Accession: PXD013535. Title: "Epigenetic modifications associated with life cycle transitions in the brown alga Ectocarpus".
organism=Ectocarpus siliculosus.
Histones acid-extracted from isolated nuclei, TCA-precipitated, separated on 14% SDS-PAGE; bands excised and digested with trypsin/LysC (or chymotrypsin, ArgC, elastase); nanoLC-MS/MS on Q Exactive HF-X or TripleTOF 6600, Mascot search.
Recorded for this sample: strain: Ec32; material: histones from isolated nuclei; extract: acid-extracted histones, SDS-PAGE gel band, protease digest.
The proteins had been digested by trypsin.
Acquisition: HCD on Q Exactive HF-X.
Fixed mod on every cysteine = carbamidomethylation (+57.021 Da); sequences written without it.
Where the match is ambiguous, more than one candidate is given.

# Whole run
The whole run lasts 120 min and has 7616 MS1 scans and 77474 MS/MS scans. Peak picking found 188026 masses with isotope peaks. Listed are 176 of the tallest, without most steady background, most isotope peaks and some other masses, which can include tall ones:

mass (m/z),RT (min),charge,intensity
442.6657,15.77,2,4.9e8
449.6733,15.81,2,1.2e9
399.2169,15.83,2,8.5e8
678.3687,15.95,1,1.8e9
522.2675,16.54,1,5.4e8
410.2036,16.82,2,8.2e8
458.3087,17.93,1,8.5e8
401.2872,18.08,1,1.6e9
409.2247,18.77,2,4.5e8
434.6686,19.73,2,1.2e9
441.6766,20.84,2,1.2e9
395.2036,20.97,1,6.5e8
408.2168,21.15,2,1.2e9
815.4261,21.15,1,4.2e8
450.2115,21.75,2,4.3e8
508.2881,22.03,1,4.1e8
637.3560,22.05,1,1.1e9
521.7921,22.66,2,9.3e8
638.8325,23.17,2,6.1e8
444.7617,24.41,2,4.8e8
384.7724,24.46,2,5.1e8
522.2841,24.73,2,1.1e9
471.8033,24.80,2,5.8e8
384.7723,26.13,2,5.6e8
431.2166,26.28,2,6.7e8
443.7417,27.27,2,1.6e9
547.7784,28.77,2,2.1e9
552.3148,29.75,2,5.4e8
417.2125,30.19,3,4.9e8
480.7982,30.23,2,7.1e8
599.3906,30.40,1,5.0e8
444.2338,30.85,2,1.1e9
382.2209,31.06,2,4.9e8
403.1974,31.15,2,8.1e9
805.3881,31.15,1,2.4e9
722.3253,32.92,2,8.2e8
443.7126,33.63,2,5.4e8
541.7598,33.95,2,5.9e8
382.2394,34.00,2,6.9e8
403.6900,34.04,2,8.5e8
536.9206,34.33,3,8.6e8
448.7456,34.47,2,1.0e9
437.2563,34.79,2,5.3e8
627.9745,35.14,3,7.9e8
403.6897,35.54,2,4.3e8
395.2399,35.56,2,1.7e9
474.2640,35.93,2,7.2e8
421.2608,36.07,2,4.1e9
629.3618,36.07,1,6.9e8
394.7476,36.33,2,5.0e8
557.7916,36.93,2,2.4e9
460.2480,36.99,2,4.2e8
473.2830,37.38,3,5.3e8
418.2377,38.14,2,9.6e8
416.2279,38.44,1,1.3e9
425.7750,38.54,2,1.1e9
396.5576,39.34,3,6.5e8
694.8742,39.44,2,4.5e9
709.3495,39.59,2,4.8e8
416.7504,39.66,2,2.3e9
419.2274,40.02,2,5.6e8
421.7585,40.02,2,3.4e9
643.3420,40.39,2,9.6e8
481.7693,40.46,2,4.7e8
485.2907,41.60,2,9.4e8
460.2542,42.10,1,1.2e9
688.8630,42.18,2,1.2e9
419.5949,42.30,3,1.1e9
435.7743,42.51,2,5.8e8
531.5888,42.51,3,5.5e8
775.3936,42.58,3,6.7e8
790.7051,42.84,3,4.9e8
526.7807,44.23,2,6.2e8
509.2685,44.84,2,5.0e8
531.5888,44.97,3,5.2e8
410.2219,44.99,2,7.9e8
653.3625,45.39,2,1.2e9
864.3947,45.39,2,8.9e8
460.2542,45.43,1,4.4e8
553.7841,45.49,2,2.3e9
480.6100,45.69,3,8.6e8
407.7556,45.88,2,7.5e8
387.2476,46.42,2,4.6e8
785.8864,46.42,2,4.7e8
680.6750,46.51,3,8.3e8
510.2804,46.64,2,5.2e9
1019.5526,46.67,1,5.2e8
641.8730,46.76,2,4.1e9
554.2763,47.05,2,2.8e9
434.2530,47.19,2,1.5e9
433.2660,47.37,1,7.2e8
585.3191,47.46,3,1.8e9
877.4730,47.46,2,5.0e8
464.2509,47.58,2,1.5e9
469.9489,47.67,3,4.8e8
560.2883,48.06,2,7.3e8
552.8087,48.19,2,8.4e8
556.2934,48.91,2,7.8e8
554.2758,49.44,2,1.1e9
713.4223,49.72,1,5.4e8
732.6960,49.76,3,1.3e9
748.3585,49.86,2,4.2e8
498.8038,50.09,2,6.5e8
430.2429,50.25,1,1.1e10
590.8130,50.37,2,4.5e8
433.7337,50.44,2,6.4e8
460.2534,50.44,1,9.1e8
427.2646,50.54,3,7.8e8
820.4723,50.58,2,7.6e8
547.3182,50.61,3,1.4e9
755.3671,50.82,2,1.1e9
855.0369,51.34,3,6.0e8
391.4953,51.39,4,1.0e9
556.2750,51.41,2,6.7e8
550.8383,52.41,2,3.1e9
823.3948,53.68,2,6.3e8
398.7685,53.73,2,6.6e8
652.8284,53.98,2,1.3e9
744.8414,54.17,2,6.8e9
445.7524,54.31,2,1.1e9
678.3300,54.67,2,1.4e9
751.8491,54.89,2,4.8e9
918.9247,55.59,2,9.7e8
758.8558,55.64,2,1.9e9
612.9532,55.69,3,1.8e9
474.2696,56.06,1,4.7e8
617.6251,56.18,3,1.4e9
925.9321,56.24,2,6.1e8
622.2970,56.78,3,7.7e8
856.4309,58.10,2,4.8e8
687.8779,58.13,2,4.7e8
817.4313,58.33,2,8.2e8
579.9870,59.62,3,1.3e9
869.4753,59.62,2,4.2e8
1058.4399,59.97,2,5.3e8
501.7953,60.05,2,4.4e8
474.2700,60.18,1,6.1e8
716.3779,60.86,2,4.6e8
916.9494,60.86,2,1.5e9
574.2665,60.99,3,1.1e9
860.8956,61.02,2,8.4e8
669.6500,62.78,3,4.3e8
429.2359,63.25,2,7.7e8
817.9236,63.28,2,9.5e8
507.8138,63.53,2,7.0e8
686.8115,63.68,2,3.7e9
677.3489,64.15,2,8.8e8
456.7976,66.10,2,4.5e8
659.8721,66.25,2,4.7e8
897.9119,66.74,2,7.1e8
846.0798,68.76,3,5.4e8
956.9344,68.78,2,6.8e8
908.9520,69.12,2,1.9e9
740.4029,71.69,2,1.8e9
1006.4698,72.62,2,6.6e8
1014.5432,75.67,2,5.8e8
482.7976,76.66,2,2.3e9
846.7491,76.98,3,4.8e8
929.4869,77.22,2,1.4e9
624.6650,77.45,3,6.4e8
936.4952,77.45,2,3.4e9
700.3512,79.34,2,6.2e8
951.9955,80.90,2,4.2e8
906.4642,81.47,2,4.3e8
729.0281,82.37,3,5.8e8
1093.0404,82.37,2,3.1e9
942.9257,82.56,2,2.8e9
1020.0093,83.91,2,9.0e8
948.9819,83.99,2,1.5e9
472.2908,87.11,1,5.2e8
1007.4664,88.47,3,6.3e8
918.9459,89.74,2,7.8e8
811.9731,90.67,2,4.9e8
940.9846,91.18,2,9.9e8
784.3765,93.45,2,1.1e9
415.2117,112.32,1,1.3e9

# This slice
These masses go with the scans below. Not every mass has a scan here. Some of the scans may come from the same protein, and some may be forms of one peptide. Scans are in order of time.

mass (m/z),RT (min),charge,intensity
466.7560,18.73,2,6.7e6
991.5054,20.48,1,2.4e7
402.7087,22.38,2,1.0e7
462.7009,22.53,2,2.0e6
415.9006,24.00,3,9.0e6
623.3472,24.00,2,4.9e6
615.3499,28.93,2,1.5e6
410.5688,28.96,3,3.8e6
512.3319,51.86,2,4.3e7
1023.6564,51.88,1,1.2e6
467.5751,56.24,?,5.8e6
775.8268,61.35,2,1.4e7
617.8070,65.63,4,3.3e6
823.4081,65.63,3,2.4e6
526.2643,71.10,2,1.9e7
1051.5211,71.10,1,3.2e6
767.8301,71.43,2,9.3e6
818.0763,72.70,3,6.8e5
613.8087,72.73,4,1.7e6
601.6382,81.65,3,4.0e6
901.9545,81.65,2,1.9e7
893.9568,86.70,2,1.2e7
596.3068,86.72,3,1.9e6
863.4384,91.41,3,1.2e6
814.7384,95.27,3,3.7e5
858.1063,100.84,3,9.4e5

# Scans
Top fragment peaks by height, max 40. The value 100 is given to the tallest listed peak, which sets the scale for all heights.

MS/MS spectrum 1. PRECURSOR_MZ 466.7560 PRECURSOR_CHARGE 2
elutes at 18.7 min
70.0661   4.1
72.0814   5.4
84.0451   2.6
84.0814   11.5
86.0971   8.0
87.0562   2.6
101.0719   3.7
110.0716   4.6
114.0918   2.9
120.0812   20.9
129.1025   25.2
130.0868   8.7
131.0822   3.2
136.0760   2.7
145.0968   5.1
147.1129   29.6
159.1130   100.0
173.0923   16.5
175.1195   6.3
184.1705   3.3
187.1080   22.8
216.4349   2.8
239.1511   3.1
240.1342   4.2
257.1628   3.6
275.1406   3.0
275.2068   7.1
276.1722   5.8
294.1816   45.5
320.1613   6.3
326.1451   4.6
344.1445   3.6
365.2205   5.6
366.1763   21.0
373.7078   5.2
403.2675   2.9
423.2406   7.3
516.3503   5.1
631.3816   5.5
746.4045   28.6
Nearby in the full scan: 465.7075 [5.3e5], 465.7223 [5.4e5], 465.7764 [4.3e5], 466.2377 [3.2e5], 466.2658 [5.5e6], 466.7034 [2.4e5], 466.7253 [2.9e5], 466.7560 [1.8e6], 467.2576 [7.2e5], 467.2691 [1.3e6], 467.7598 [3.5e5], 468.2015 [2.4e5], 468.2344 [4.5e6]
Fragment annotation: imm V = 72.08, imm Q-NH3 = 84.05, imm K-NH3 = 84.08, imm L/I = 86.10, imm Q = 101.07, y1-H2O = 129.10, y1-NH3 = 130.09, y1 = 147.11, a2 = 159.11, b2 = 187.11, internal QK = 257.16, y2 = 275.21, internal DDI = 344.14, y6 2+ = 373.71, y3 = 403.27, y7 2+ = 423.24, y4 = 516.35, y5 = 631.38, y6 = 746.40
ID: SVDDIQKK
Confidence in the match: 99%
Lower-ranked matches: none found
Protein: Peroxisomal membrane protein-related (Esi_0165_0039, D8LGB2)

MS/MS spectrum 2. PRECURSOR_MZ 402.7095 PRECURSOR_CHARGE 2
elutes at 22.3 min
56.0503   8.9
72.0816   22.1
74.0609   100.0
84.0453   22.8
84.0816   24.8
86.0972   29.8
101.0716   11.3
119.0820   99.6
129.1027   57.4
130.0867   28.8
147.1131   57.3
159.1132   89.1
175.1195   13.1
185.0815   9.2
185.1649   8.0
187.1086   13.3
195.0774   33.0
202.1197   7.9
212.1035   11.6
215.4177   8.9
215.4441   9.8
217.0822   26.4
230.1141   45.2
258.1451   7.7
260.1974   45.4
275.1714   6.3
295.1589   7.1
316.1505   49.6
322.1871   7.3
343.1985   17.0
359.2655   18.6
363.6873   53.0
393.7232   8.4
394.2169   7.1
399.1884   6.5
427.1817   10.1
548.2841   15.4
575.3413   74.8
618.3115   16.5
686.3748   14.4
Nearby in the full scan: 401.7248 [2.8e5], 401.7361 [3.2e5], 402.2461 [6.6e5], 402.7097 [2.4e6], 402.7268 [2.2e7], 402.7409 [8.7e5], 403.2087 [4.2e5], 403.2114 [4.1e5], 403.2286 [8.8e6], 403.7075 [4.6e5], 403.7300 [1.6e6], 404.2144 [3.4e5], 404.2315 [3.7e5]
Relative to scan 1, this peptide measures about 128.09 Da lighter. The peaks in common include that scan's b2 and y1. Moved by the same mass: scan 1's y3 to 275.17 (y2 here), y6 to 618.31 (y5 here).
Fragment annotation: imm V = 72.08, imm Q-NH3 = 84.05, imm K-NH3 = 84.08, imm L/I = 86.10, imm Q = 101.07, y1-H2O = 129.10, y1-NH3 = 130.09, y1 = 147.11, a2 = 159.11, b2 = 187.11, y2-NH3 = 258.15, y2 = 275.17, y5 = 618.31
ID: SVDDIQK
Confidence in the match: 55%
Lower-ranked matches: none found
Protein: Peroxisomal membrane protein-related (Esi_0165_0039, D8LGB2), if the peptide is right

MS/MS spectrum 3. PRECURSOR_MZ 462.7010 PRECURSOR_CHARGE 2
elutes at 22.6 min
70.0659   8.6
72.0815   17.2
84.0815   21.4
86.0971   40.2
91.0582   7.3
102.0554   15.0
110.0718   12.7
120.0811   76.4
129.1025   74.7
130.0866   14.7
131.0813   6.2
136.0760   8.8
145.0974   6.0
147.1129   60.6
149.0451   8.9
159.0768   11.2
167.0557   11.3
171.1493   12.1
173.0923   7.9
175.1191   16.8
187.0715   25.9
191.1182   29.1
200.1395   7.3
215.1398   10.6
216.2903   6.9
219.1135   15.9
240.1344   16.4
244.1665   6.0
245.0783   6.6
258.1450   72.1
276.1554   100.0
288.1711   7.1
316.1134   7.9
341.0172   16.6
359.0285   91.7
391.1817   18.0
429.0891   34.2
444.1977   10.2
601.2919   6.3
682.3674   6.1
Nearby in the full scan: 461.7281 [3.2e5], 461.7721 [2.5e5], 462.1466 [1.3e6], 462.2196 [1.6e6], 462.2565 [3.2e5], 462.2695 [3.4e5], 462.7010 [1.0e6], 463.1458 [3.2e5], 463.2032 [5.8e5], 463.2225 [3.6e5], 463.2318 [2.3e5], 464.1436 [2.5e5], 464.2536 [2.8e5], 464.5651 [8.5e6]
Fragment annotation: -
ID: none found

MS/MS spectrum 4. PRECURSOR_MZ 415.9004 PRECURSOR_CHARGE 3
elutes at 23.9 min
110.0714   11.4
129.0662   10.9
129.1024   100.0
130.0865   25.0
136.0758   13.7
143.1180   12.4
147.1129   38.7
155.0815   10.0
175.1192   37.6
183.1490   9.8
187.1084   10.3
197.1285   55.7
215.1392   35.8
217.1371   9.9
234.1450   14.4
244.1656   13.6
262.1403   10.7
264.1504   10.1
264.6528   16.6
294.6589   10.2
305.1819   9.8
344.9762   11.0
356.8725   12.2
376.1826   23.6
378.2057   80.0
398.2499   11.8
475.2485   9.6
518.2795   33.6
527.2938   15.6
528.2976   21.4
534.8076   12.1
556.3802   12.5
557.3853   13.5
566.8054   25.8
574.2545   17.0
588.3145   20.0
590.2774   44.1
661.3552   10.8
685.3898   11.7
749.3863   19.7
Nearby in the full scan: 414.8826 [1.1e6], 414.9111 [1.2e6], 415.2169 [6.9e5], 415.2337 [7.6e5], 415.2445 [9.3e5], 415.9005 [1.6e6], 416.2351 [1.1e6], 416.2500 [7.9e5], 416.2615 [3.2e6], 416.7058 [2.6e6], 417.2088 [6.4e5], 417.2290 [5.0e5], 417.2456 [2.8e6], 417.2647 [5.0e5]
Fragment annotation: y1-H2O = 129.10, y1-NH3 = 130.09, y1 = 147.11, a2 = 183.15, y2 = 234.15, y3 = 305.18, y11 3+ = 378.21, y10 2+ = 518.28, y11-CH4SO 2+ = 534.81, y11 2+ = 566.81, y7-CH4SO = 685.39, y7 = 749.39
ID: LPGTKPM[Oxidation]TVASK
Confidence in the match: 99%
Lower-ranked matches: none found
Protein: Peroxisomal membrane protein-related (Esi_0165_0039, D8LGB2)

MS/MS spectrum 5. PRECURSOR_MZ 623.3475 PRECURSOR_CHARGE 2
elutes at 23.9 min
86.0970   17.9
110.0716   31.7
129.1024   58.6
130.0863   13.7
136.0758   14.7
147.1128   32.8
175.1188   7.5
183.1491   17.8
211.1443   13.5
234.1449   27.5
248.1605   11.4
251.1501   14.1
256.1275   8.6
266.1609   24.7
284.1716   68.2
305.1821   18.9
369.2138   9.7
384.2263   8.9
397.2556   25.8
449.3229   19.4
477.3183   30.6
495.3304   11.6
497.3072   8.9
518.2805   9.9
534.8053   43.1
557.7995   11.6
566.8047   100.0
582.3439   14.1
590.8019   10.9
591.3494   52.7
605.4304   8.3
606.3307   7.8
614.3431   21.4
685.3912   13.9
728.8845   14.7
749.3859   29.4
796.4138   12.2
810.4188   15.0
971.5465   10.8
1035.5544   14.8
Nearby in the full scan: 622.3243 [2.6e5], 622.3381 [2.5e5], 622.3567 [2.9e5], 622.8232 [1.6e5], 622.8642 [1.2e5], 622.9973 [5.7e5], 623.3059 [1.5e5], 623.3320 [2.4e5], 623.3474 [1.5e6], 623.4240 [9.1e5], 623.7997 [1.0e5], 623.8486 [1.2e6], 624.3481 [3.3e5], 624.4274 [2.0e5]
Same neutral mass as scan 4, at another charge and at about the same time. Shared peaks include that scan's y1, y2, y3, y7, y10 2+ and y11 2+.
Fragment annotation: imm L/I = 86.10, y1-H2O = 129.10, y1-NH3 = 130.09, y1 = 147.11, a2 = 183.15, b2 = 211.14, y2 = 234.14, internal PGT = 256.13, y3 = 305.18, b4 = 369.21, internal PGTK = 384.23, b5 = 497.31, y10 2+ = 518.28, y11-CH4SO 2+ = 534.81, y11-H2O 2+ = 557.80, y11 2+ = 566.80, prec-CH4SO 2+ = 591.35, prec-H2O 2+ = 614.34, y7-CH4SO = 685.39, y7 = 749.39, y10-CH4SO = 971.55, y10 = 1035.55
ID: LPGTKPM[Oxidation]TVASK
Confidence in the match: 99%
Lower-ranked matches: none found
Protein: Peroxisomal membrane protein-related (Esi_0165_0039, D8LGB2)

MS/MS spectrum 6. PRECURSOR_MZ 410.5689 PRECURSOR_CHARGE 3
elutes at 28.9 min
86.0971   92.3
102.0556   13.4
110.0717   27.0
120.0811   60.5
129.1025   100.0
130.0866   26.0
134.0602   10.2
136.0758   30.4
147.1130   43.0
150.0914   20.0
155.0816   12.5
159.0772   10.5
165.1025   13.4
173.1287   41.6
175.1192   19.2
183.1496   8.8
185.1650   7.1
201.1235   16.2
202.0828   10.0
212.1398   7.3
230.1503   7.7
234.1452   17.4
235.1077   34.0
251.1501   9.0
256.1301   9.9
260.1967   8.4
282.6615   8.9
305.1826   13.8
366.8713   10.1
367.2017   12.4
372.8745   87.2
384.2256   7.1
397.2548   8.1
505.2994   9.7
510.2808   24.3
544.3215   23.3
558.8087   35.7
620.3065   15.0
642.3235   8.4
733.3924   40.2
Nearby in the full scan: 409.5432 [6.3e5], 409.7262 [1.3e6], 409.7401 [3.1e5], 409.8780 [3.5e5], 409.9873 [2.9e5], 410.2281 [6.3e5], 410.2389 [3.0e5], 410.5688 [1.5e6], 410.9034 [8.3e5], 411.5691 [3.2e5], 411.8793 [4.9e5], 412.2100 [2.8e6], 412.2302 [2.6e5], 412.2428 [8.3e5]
Against scan 4, this peptide measures about 15.99 Da lighter. Recurring here: scan 4's y1, y2 and y3. Moved by the same mass, divided by the ion's charge: scan 4's y7 to 733.39, y10 2+ to 510.28, y11 2+ to 558.81, y11 3+ to 372.87.
Fragment annotation: imm L/I = 86.10, y1-H2O = 129.10, y1-NH3 = 130.09, y1 = 147.11, a2 = 183.15, y2 = 234.15, internal PGT = 256.13, y3 = 305.18, y7 2+ = 367.20, y11 3+ = 372.87, internal PGTK = 384.23, y5 = 505.30, y10 2+ = 510.28, y11 2+ = 558.81, y7 = 733.39
ID: LPGTKPMTVASK
Confidence in the match: 99%
Lower-ranked matches: none found
Protein: Peroxisomal membrane protein-related (Esi_0165_0039, D8LGB2)

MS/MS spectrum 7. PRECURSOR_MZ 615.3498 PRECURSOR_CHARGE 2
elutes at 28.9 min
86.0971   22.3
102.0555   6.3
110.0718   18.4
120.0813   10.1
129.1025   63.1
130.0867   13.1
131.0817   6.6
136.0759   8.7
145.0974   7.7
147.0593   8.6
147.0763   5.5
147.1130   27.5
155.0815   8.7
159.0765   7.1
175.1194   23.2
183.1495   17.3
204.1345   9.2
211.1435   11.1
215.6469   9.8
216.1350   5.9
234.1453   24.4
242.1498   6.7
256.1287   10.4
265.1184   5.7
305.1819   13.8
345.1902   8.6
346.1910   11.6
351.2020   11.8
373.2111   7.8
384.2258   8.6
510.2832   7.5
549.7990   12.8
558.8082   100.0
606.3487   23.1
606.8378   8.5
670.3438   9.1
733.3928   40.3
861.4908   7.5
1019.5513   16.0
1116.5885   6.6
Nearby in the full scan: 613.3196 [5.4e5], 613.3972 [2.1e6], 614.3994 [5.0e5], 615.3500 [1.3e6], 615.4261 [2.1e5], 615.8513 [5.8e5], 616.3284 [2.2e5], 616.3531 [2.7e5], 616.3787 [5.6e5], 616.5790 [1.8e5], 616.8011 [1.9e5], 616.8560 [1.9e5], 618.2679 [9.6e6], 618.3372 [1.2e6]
The same neutral mass as scan 6, at another charge and at about the same time. The peaks in common include that scan's y1, y2, y3, y7, y10 2+ and y11 2+.
Fragment annotation: imm L/I = 86.10, y1-H2O = 129.10, y1-NH3 = 130.09, internal GT-CO = 131.08, y1 = 147.11, internal PG = 155.08, internal GT = 159.08, a2 = 183.15, b2 = 211.14, y2-H2O = 216.14, y2 = 234.15, internal PGT = 256.13, y3 = 305.18, b4-H2O = 351.20, internal PGTK = 384.23, y10 2+ = 510.28, y11-H2O 2+ = 549.80, y11 2+ = 558.81, prec-H2O 2+ = 606.35, prec-NH3 2+ = 606.84, y7 = 733.39, y8 = 861.49, y10 = 1019.55
ID: LPGTKPMTVASK
Confidence in the match: 99%
Lower-ranked matches: none found
Protein: Peroxisomal membrane protein-related (Esi_0165_0039, D8LGB2)

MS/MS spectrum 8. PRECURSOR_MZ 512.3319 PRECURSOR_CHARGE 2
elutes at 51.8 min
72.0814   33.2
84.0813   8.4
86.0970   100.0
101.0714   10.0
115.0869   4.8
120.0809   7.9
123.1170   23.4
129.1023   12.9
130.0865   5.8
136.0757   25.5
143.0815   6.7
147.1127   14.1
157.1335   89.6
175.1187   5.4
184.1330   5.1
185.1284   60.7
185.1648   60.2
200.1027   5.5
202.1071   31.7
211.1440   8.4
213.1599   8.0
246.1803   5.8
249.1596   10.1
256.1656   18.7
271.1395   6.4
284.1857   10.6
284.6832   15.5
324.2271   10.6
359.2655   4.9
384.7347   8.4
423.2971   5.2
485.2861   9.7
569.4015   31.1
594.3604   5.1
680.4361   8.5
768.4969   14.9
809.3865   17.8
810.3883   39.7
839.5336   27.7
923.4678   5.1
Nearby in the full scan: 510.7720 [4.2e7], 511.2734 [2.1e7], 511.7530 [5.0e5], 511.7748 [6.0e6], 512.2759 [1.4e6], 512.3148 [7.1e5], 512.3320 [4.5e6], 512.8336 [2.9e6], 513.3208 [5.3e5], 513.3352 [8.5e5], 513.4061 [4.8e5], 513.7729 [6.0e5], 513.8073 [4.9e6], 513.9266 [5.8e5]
Fragment annotation: imm V = 72.08, imm K-NH3 = 84.08, imm L/I = 86.10, imm Q = 101.07, internal AA-CO = 115.09, y1-H2O = 129.10, y1-NH3 = 130.09, internal AA = 143.08, y1 = 147.11, a2 = 157.13, b2 = 185.13, internal LV-CO = 185.16, internal AQ = 200.10, internal PL = 211.14, internal LV = 213.16, y2 = 246.18, b3 = 256.17, internal AAQ = 271.14, internal PLL = 324.23, y3 = 359.27, internal PLLV = 423.30, y5 = 569.40, y6-NH3 = 680.44, y7 = 768.50, y8 = 839.53
ID: ALAAQPLLVK
Confidence in the match: 99%
Lower-ranked matches: none found
Protein: Peroxisomal membrane protein-related (Esi_0165_0039, D8LGB2)

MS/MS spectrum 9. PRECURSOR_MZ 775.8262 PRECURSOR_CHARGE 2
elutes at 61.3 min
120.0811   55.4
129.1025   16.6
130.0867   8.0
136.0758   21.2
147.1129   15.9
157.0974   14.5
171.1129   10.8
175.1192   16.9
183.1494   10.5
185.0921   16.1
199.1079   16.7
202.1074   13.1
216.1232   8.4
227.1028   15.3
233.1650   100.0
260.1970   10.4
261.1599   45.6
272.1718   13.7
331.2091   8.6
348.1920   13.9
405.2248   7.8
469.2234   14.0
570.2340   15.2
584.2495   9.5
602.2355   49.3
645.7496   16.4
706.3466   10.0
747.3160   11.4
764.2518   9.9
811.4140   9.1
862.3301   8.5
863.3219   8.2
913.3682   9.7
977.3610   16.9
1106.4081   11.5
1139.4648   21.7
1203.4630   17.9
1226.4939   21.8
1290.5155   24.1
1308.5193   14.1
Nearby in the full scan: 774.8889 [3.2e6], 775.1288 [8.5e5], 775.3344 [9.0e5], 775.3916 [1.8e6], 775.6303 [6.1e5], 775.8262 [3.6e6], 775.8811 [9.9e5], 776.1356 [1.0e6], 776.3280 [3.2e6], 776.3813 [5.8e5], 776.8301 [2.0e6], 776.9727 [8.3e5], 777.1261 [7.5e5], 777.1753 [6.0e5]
Fragment annotation: imm F = 120.08, imm Y = 136.08, internal SP-CO = 157.10, y1 = 175.12, internal SP = 185.09, internal PE-CO = 199.11, internal PE = 227.10, a2 = 233.17, b2 = 261.16, b3 = 348.19, y3-CH4SO = 405.22, y3 = 469.22, y9-CH4SO 2+ = 570.23, y4 = 584.25, y9 2+ = 602.24, y10 2+ = 645.75, y5 = 747.32, y7-CH4SO = 913.37, y7 = 977.36, y8 = 1106.41, y9-CH4SO = 1139.46, y9 = 1203.46, y10-CH4SO = 1226.49
ID: FISPEDDYDFM[Oxidation]R
Confidence in the match: 99%
Lower-ranked matches: none found
Protein: Peroxisomal membrane protein-related (Esi_0165_0039, D8LGB2)

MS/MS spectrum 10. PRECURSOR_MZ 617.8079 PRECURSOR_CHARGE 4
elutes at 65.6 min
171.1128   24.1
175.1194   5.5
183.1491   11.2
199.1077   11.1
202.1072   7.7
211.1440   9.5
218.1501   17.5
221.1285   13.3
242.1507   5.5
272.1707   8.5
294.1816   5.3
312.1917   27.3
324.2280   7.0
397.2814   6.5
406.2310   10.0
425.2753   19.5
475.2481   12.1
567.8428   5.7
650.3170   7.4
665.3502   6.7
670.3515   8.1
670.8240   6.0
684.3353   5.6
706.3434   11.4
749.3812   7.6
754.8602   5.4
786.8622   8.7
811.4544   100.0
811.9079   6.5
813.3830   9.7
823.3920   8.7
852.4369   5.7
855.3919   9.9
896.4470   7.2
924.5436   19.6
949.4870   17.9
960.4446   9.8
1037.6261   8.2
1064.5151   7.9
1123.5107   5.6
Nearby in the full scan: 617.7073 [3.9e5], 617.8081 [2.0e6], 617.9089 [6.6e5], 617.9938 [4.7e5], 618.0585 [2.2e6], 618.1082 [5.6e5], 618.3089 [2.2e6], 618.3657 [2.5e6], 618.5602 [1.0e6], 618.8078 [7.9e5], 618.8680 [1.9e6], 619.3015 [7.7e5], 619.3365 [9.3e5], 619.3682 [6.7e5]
Fragment annotation: b2 = 171.11, y2 = 218.15, y6 = 650.32, y7-CH4SO = 749.38, y14-CH4SO 2+ = 754.86, y14 2+ = 786.86, y7 = 813.38, y15-CH4SO 2+ = 823.39, y15 2+ = 855.39, y8-CH4SO = 896.45, y8 = 960.44, y9 = 1123.51
ID: LGTFGALVHGPTGHYFYGM[Oxidation]LDAK
Confidence in the match: 90%
Lower-ranked matches: none found
Protein: Peroxisomal membrane protein-related (Esi_0165_0039, D8LGB2)
Further peaks fit a co-eluting peptide: TPILPPVELEK/2 at m/z 618.37, with b2 = 199.11, b3 = 312.19, b4 = 425.28, y7 = 811.45, y8 = 924.54, y9 = 1037.63

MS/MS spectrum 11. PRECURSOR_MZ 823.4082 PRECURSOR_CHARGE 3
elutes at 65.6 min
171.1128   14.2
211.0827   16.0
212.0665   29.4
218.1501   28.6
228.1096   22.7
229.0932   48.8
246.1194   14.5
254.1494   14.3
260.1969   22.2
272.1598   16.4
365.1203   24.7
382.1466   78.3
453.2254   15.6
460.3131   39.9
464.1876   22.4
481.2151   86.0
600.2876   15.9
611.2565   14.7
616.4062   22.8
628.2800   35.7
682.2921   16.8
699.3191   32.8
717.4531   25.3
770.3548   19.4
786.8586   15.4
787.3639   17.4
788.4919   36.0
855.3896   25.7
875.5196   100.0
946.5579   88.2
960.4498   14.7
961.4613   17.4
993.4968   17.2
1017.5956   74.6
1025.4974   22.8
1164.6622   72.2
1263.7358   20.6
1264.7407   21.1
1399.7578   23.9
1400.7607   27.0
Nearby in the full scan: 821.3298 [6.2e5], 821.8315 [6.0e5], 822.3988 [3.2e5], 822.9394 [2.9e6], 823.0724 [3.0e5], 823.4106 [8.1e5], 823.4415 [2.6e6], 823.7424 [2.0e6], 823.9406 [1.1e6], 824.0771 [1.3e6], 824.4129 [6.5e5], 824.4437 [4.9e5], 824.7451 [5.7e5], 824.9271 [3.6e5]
Same neutral mass as scan 10, at another charge and at about the same time. The peaks in common include that scan's b2, y2, y8, y14 2+ and y15 2+.
Fragment annotation: b2 = 171.11, y2 = 218.15, b3-H2O = 254.15, b3 = 272.16, y14 2+ = 786.86, y14 2+ iso1 = 787.36, y15 2+ = 855.39, y8 = 960.45, y17 2+ = 961.46, y19-CH4SO 2+ = 993.50, y19 2+ = 1025.50
ID: LGTFGALVHGPTGHYFYGM[Oxidation]LDAK
Confidence in the match: 90%
Lower-ranked matches: none found
Protein: Peroxisomal membrane protein-related (Esi_0165_0039, D8LGB2)

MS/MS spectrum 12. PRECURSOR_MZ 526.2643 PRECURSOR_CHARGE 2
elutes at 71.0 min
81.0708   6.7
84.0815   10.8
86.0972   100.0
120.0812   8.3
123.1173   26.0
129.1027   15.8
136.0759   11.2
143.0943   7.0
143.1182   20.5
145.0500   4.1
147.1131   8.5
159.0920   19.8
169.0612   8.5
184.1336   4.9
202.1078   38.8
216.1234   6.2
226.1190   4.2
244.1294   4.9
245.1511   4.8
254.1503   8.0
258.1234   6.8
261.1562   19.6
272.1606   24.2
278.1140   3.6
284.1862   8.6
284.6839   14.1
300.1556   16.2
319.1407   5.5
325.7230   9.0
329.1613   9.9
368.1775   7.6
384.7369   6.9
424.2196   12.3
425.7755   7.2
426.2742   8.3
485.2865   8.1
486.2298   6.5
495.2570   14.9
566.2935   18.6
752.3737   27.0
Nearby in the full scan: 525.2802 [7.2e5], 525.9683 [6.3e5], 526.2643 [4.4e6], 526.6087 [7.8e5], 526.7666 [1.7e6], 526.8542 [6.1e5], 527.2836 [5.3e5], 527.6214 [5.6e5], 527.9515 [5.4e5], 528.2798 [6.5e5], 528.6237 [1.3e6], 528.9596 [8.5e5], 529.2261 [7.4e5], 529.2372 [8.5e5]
Fragment annotation: imm K-NH3 = 84.08, imm L/I = 86.10, y1-H2O = 129.10, imm Y = 136.08, y1 = 147.11, imm W = 159.09, b2-H2O = 169.06, y2-NH3 = 244.13, internal WA = 258.12, y2 = 261.16, a3 = 272.16, internal YN = 278.11, b3 = 300.16, internal WAA = 329.16, y6-NH3 2+ = 368.18, y3 = 424.22, y4 = 495.26, y5 = 566.29, y6 = 752.37
ID: [Acetyl]-SGIWAAYNK
Confidence in the match: 99%
Lower-ranked matches: none found
Protein: Peroxisomal membrane protein-related (Esi_0165_0039, D8LGB2)

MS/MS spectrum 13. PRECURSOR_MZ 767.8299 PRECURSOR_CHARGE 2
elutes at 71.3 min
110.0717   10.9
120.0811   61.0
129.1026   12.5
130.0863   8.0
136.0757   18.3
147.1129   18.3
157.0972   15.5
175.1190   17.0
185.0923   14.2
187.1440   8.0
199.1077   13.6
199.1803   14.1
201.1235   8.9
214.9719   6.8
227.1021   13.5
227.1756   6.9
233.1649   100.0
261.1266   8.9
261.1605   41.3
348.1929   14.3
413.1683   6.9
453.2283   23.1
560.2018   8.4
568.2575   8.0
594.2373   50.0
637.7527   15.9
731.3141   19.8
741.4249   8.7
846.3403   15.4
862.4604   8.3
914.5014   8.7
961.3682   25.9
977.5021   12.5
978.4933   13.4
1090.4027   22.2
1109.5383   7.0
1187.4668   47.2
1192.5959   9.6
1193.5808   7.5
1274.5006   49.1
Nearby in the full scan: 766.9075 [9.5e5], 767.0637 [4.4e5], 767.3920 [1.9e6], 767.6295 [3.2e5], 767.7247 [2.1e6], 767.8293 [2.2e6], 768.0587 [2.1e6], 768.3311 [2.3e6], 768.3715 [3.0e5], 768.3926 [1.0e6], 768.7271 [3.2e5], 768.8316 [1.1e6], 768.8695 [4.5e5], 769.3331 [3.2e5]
Compared with scan 9, the neutral mass is about 15.99 Da lighter. Shared peaks include scan 9's b2, b3 and y1. Moved by the same mass: scan 9's y3 to 453.23, y4 to 568.26, y5 to 731.31, y7 to 961.37, y8 to 1090.40.
Fragment annotation: imm F = 120.08, imm Y = 136.08, internal SP-CO = 157.10, y1 = 175.12, internal SP = 185.09, internal PE-CO = 199.11, internal IS = 201.12, internal PE = 227.10, a2 = 233.16, b2 = 261.16, b3 = 348.19, y3 = 453.23, y4 = 568.26, y9 2+ = 594.24, y10 2+ = 637.75, y5 = 731.31, y6 = 846.34, y7 = 961.37, y8 = 1090.40, y9 = 1187.47, y10 = 1274.50
ID: FISPEDDYDFMR
Confidence in the match: 99%
Lower-ranked matches: none found
Protein: Peroxisomal membrane protein-related (Esi_0165_0039, D8LGB2)

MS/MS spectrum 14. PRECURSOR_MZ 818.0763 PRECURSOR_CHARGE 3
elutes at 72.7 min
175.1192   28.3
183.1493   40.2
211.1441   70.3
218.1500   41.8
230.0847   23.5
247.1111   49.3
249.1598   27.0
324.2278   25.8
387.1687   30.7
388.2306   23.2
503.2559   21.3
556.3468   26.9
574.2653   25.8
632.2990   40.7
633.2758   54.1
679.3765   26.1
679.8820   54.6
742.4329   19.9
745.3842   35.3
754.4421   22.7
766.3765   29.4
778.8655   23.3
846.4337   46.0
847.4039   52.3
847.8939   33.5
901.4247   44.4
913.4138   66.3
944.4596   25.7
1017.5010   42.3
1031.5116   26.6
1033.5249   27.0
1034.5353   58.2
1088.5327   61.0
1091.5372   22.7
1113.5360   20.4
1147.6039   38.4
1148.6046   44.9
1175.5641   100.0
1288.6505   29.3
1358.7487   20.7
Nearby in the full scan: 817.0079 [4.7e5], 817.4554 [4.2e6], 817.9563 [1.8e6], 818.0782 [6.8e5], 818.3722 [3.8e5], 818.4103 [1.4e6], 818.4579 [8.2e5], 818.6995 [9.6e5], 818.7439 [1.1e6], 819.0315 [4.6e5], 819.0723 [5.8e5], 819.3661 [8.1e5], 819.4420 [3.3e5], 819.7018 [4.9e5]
Compared with scan 10, this peptide measures about 16.00 Da lighter. The peaks in common include scan 10's y2. Shifted by that mass, divided by the ion's charge: scan 10's y8 to 944.46, y14 2+ to 778.87, y15 2+ to 847.40.
Fragment annotation: y2 = 218.15, y14 2+ = 778.87, y15 2+ = 847.40, y8 = 944.46, y19 2+ = 1017.50
ID: LGTFGALVHGPTGHYFYGMLDAK
Confidence in the match: 60%
Lower-ranked matches: none found
Protein: Peroxisomal membrane protein-related (Esi_0165_0039, D8LGB2), if the peptide is right

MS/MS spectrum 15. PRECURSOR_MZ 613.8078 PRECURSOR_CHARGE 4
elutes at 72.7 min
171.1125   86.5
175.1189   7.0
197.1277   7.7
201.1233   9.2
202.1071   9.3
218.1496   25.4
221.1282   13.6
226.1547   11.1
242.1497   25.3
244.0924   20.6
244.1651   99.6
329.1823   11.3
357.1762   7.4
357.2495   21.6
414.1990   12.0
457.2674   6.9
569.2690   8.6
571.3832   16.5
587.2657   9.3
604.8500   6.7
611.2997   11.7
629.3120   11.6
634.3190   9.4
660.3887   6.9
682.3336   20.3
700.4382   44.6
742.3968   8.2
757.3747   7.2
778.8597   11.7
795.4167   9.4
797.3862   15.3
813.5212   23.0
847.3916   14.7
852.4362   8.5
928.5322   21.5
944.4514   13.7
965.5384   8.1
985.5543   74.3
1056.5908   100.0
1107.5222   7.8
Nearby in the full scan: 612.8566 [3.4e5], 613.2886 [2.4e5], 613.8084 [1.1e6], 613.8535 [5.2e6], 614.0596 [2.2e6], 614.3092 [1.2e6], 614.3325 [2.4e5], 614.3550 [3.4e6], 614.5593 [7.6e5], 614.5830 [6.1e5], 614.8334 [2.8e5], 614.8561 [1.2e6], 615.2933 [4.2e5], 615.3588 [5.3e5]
Against scan 10, the neutral mass is about 16.00 Da lighter. The peaks in common include scan 10's b2 and y2. Moved by the same mass, divided by the ion's charge: that scan's y6 to 634.32, y7 to 797.39, y8 to 944.45, y9 to 1107.52, y14 2+ to 778.86.
Fragment annotation: b2 = 171.11, y2-NH3 = 201.12, y2 = 218.15, a3 = 244.17, y6 = 634.32, y14 2+ = 778.86, y7 = 797.39, y15 2+ = 847.39, y8 = 944.45, y9 = 1107.52
ID: LGTFGALVHGPTGHYFYGMLDAK
Confidence in the match: 90%
Lower-ranked matches: none found
Protein: Peroxisomal membrane protein-related (Esi_0165_0039, D8LGB2)
Further peaks fit a co-eluting peptide: GIAGDIETIIPK/2 at m/z 613.85, with b3 = 242.15, y3 = 357.25, b5 = 414.20, y5 = 571.38, b8 = 757.37, y8 = 928.53, y9 = 985.55, y10 = 1056.59

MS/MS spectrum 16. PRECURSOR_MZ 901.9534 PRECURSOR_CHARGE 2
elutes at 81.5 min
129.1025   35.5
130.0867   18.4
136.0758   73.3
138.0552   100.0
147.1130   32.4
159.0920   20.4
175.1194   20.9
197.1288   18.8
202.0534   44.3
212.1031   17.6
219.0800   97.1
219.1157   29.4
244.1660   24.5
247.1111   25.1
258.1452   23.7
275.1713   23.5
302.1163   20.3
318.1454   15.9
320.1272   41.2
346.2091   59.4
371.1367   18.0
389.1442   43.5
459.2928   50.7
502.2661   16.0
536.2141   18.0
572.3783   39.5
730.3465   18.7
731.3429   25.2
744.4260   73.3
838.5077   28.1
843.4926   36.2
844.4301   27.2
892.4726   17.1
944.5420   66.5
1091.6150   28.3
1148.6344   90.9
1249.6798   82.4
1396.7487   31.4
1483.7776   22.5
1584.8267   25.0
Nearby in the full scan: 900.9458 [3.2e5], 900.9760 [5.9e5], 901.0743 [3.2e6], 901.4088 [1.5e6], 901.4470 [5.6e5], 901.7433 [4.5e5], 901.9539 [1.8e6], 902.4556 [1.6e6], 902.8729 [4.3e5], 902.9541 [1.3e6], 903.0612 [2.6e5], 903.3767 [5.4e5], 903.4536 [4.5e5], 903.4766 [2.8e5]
Fragment annotation: y1-H2O = 129.10, y1-NH3 = 130.09, y1 = 147.11, b2 = 219.08, y2-NH3 = 258.15, y2 = 275.17, b3-H2O = 302.12, b3 = 320.13, y3 = 346.21, y4 = 459.29, b5-H2O = 536.21, y5 = 572.38, y7 = 744.43, y8 = 843.49, y9 = 944.54, y10 = 1091.62, y11 = 1148.63, y12 = 1249.68, y13 = 1396.75, y14 = 1483.78, y15 = 1584.83
ID: AM[Oxidation]TSFTGFTVGDILAQK
Confidence in the match: 99%
Lower-ranked matches: none found
Protein: Peroxisomal membrane protein-related (Esi_0165_0039, D8LGB2)

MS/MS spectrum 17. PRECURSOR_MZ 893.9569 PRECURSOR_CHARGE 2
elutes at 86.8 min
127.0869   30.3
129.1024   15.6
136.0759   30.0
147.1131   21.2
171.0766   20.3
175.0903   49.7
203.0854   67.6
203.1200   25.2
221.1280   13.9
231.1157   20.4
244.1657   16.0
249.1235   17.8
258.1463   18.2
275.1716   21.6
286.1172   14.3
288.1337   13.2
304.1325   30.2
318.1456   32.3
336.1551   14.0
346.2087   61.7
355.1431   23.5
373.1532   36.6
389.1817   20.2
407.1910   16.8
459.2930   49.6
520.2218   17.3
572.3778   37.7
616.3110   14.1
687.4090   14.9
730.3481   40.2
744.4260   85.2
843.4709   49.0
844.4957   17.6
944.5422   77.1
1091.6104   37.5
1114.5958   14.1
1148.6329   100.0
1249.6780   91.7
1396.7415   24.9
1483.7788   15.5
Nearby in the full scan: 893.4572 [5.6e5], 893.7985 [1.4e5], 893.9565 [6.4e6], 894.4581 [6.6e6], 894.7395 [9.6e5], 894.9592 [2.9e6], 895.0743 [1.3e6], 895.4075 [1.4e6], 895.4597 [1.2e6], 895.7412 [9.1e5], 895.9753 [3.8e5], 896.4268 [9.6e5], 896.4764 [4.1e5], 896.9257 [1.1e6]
Compared with scan 16, this peptide measures about 15.99 Da lighter. Shared peaks include scan 16's y5, y7, y9, y10, y11, y12, y13 and y14. Shifted by that mass: scan 16's b2 to 203.09, b3 to 304.13.
Fragment annotation: y1-H2O = 129.10, y1 = 147.11, a2 = 175.09, b2 = 203.09, internal FT-CO = 221.13, internal FT = 249.12, y2-NH3 = 258.15, y2 = 275.17, b3 = 304.13, internal TSF-H2O = 318.15, internal TSF = 336.16, y3 = 346.21, b4-H2O = 373.15, internal TGFT = 407.19, y4 = 459.29, b5-H2O = 520.22, y5 = 572.38, y6 = 687.41, y7 = 744.43, y9 = 944.54, y10 = 1091.61, y11 = 1148.63, y12 = 1249.68, y13 = 1396.74, y14 = 1483.78
ID: AMTSFTGFTVGDILAQK
Confidence in the match: 99%
Lower-ranked matches: none found
Protein: Peroxisomal membrane protein-related (Esi_0165_0039, D8LGB2)

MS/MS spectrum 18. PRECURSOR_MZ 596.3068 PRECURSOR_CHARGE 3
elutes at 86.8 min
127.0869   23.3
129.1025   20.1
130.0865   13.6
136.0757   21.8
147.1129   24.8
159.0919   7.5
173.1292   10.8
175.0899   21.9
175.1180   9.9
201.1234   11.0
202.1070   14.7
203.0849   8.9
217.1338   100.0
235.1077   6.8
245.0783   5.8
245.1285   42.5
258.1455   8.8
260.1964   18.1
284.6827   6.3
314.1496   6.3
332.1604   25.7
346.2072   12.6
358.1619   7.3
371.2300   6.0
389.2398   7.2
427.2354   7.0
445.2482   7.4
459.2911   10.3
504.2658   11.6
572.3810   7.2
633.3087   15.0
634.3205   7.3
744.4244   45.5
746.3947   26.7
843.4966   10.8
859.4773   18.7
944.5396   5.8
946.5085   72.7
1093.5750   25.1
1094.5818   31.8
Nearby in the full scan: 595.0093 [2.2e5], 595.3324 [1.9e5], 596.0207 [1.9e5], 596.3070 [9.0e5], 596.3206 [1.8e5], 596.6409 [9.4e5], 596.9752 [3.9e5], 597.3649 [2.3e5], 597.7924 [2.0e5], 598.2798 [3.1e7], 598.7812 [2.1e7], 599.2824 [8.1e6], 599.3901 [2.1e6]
Same neutral mass as scan 17, at another charge and at about the same time. Shared peaks include scan 17's b2, y1, y3, y4, y5, y7 and y9.
Fragment annotation: y1-H2O = 129.10, y1-NH3 = 130.09, y1 = 147.11, a2 = 175.09, b2 = 203.08, y2-NH3 = 258.15, y3 = 346.21, y4 = 459.29, y5 = 572.38, y7 = 744.42, y8 = 843.50, y9 = 944.54
ID: AMTSFTGFTVGDILAQK
Confidence in the match: 99%
Lower-ranked matches: none found
Protein: Peroxisomal membrane protein-related (Esi_0165_0039, D8LGB2)

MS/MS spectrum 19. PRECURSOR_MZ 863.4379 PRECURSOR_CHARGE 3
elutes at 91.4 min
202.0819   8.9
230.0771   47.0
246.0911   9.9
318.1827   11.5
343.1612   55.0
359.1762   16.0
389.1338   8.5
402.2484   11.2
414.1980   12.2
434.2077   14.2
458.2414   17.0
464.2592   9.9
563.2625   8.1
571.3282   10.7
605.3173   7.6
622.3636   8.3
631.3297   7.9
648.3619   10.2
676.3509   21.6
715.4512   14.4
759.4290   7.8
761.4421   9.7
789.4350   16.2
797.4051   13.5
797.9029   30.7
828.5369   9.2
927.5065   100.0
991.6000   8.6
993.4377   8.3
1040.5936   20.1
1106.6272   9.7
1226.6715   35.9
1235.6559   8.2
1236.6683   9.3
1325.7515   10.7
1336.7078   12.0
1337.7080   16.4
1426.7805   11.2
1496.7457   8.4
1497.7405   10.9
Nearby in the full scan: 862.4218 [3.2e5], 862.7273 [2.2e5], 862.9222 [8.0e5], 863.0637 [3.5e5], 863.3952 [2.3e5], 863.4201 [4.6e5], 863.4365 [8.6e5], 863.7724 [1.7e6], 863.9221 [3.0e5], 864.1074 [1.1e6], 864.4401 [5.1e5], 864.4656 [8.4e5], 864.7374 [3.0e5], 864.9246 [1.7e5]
Fragment annotation: a2 = 202.08, b2 = 230.08, b3 = 343.16, b4 = 414.20, y8 2+ = 464.26, y5-NH3 = 605.32, y5 = 622.36, y6 = 759.43, y8 = 927.51, y9 = 1040.59, y10 = 1226.67, y11 = 1325.75, y12 = 1426.78
ID: NDLATAVM[Oxidation]GSWTVWIPAHTINFK
Confidence in the match: 90%
Lower-ranked matches: none found
Protein: Peroxisomal membrane protein-related (Esi_0165_0039, D8LGB2)
Further peaks fit a co-eluting peptide: MPCTEDYLSLILNR/2 at m/z 862.92, with b3 = 389.13, y3 = 402.25, y6 = 715.45, y7 = 828.54, y8 = 991.60, y9 = 1106.63, y11 = 1336.71, y12 = 1496.75

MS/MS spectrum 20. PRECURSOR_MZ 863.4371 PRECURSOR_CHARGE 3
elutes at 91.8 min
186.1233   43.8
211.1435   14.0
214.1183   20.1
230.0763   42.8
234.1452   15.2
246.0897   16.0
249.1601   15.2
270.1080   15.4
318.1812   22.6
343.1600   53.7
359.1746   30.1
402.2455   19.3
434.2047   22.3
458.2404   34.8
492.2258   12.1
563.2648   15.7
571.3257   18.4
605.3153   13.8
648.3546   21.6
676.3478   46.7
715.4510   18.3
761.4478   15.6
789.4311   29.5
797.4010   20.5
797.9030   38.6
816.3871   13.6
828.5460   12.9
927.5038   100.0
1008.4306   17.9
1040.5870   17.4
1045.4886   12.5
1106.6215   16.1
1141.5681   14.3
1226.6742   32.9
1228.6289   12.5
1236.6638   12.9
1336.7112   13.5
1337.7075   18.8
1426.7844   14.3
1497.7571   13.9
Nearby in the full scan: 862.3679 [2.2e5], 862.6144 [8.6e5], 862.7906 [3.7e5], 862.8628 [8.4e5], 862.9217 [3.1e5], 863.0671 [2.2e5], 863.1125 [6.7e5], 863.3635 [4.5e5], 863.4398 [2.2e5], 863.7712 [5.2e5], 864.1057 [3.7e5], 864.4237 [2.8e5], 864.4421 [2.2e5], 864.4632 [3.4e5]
Same precursor as scan 19 and at about the same time. The peaks in common include scan 19's b2, b3, y8, y9, y10 and y12.
Fragment annotation: b2 = 230.08, b3 = 343.16, y8 = 927.50, y9 = 1040.59, y10 = 1226.67, y22-H2O 2+ = 1228.63, y12 = 1426.78
ID: NDLATAVM[Oxidation]GSWTVWIPAHTINFK
Confidence in the match: 90%
Lower-ranked matches: none found
Protein: Peroxisomal membrane protein-related (Esi_0165_0039, D8LGB2)

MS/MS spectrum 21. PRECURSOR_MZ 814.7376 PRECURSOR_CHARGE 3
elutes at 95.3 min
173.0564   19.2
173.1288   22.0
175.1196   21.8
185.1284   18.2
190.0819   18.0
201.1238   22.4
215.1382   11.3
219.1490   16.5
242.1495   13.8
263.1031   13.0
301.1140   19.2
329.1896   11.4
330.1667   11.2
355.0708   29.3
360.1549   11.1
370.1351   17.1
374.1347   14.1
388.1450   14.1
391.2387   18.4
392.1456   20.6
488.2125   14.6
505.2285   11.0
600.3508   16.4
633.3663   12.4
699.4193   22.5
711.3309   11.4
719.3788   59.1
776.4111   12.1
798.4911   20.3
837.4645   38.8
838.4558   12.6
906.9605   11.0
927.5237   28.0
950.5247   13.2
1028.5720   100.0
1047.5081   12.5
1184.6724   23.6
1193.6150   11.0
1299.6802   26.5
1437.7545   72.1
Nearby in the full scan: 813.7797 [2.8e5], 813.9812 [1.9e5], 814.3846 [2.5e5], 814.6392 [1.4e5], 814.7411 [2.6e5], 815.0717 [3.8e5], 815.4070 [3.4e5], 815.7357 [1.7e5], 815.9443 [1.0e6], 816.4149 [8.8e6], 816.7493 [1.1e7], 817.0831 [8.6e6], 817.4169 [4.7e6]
Fragment annotation: b2 = 173.06, b3 = 301.11, internal SLE = 330.17, internal PFD = 360.15, b4-H2O = 370.14, internal EFD-H2O = 374.13, b4 = 388.15, y3 = 391.24, internal EFD = 392.15, internal PFDQ = 488.21, internal LEFD = 505.23, y6 = 633.37, y13 2+ = 719.38, y8 = 837.46, y16 2+ = 906.96, y11 = 1193.62, y13 = 1437.75
ID: DGQSLEFDIPFDQLGFGGKPFK
Confidence in the match: 90%
Lower-ranked matches: none found
Protein: FACT complex subunit (Esi_0002_0036, D7FPY1)

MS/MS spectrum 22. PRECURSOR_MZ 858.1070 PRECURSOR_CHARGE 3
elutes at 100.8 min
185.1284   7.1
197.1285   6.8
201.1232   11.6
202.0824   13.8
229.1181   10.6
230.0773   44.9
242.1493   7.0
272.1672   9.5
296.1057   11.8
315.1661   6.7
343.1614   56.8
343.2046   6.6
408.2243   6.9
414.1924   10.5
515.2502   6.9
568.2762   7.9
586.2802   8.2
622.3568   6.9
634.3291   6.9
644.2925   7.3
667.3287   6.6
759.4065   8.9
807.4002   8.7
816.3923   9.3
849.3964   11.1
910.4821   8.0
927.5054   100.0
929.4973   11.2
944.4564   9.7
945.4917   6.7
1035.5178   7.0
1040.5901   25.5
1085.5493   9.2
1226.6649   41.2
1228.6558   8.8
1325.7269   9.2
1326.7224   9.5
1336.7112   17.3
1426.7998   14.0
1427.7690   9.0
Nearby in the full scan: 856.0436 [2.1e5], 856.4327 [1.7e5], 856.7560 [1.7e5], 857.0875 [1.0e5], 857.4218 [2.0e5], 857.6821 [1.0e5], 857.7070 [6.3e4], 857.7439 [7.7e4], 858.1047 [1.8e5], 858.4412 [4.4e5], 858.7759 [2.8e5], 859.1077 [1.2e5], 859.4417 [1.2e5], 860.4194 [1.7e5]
Relative to scan 20, this peptide measures about 15.99 Da lighter. Shared peaks include that scan's b2, b3, y8, y9, y10 and y12.
Fragment annotation: internal LA = 185.13, internal TV = 201.12, a2 = 202.08, internal DL = 229.12, b2 = 230.08, a3 = 315.17, b3 = 343.16, y3 = 408.22, b4 = 414.19, b5 = 515.25, b6-H2O = 568.28, b6 = 586.28, y5 = 622.36, internal PAHTIN = 634.33, y6 = 759.41, b8 = 816.39, y8-NH3 = 910.48, y8 = 927.51, y9 = 1040.59, y10 = 1226.66, y11 = 1325.73, y11 iso1 = 1326.72, y12 = 1426.80
ID: NDLATAVMGSWTVWIPAHTINFK
Confidence in the match: 99%
Lower-ranked matches: none found
Protein: Peroxisomal membrane protein-related (Esi_0165_0039, D8LGB2)

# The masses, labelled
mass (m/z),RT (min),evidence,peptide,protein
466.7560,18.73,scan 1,SVDDIQKK,Peroxisomal membrane protein-related (D8LGB2)
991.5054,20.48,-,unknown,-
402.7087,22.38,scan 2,SVDDIQK (uncertain),"Peroxisomal membrane protein-related (D8LGB2), if the peptide is right"
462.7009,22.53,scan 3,unknown,-
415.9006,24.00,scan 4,LPGTKPM[Oxidation]TVASK,Peroxisomal membrane protein-related (D8LGB2)
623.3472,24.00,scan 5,LPGTKPM[Oxidation]TVASK,Peroxisomal membrane protein-related (D8LGB2)
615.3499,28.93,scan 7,LPGTKPMTVASK,Peroxisomal membrane protein-related (D8LGB2)
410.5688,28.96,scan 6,LPGTKPMTVASK,Peroxisomal membrane protein-related (D8LGB2)
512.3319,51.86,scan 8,ALAAQPLLVK,Peroxisomal membrane protein-related (D8LGB2)
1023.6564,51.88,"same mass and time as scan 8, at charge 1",ALAAQPLLVK,Peroxisomal membrane protein-related (D8LGB2)
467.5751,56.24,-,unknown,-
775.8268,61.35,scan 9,FISPEDDYDFM[Oxidation]R,Peroxisomal membrane protein-related (D8LGB2)
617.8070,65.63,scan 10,LGTFGALVHGPTGHYFYGM[Oxidation]LDAK,Peroxisomal membrane protein-related (D8LGB2)
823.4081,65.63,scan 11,LGTFGALVHGPTGHYFYGM[Oxidation]LDAK,Peroxisomal membrane protein-related (D8LGB2)
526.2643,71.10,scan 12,[Acetyl]-SGIWAAYNK,Peroxisomal membrane protein-related (D8LGB2)
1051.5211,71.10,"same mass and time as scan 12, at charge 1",[Acetyl]-SGIWAAYNK,Peroxisomal membrane protein-related (D8LGB2)
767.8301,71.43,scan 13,FISPEDDYDFMR,Peroxisomal membrane protein-related (D8LGB2)
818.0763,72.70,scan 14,LGTFGALVHGPTGHYFYGMLDAK (uncertain),"Peroxisomal membrane protein-related (D8LGB2), if the peptide is right"
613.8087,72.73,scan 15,LGTFGALVHGPTGHYFYGMLDAK,Peroxisomal membrane protein-related (D8LGB2)
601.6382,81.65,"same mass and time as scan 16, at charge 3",AM[Oxidation]TSFTGFTVGDILAQK,Peroxisomal membrane protein-related (D8LGB2)
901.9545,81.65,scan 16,AM[Oxidation]TSFTGFTVGDILAQK,Peroxisomal membrane protein-related (D8LGB2)
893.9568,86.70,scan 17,AMTSFTGFTVGDILAQK,Peroxisomal membrane protein-related (D8LGB2)
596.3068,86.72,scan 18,AMTSFTGFTVGDILAQK,Peroxisomal membrane protein-related (D8LGB2)
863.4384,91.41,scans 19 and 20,NDLATAVM[Oxidation]GSWTVWIPAHTINFK,Peroxisomal membrane protein-related (D8LGB2)
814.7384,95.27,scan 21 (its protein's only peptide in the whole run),DGQSLEFDIPFDQLGFGGKPFK,FACT complex subunit (D7FPY1) (rests on one peptide)
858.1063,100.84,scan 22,NDLATAVMGSWTVWIPAHTINFK,Peroxisomal membrane protein-related (D8LGB2)

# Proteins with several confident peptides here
- Scans 1, 4, 5, 6, 7, 8, 9, 10, 11, 12, 13, 15, 16, 17, 18, 19, 20 and 22: 8 peptides of Peroxisomal membrane protein-related (Esi_0165_0039, D8LGB2). These scans cover residues 2-49, 53-87, 114-121 and 124-146 of its 203 residues. Scans 2 and 14 may belong here too.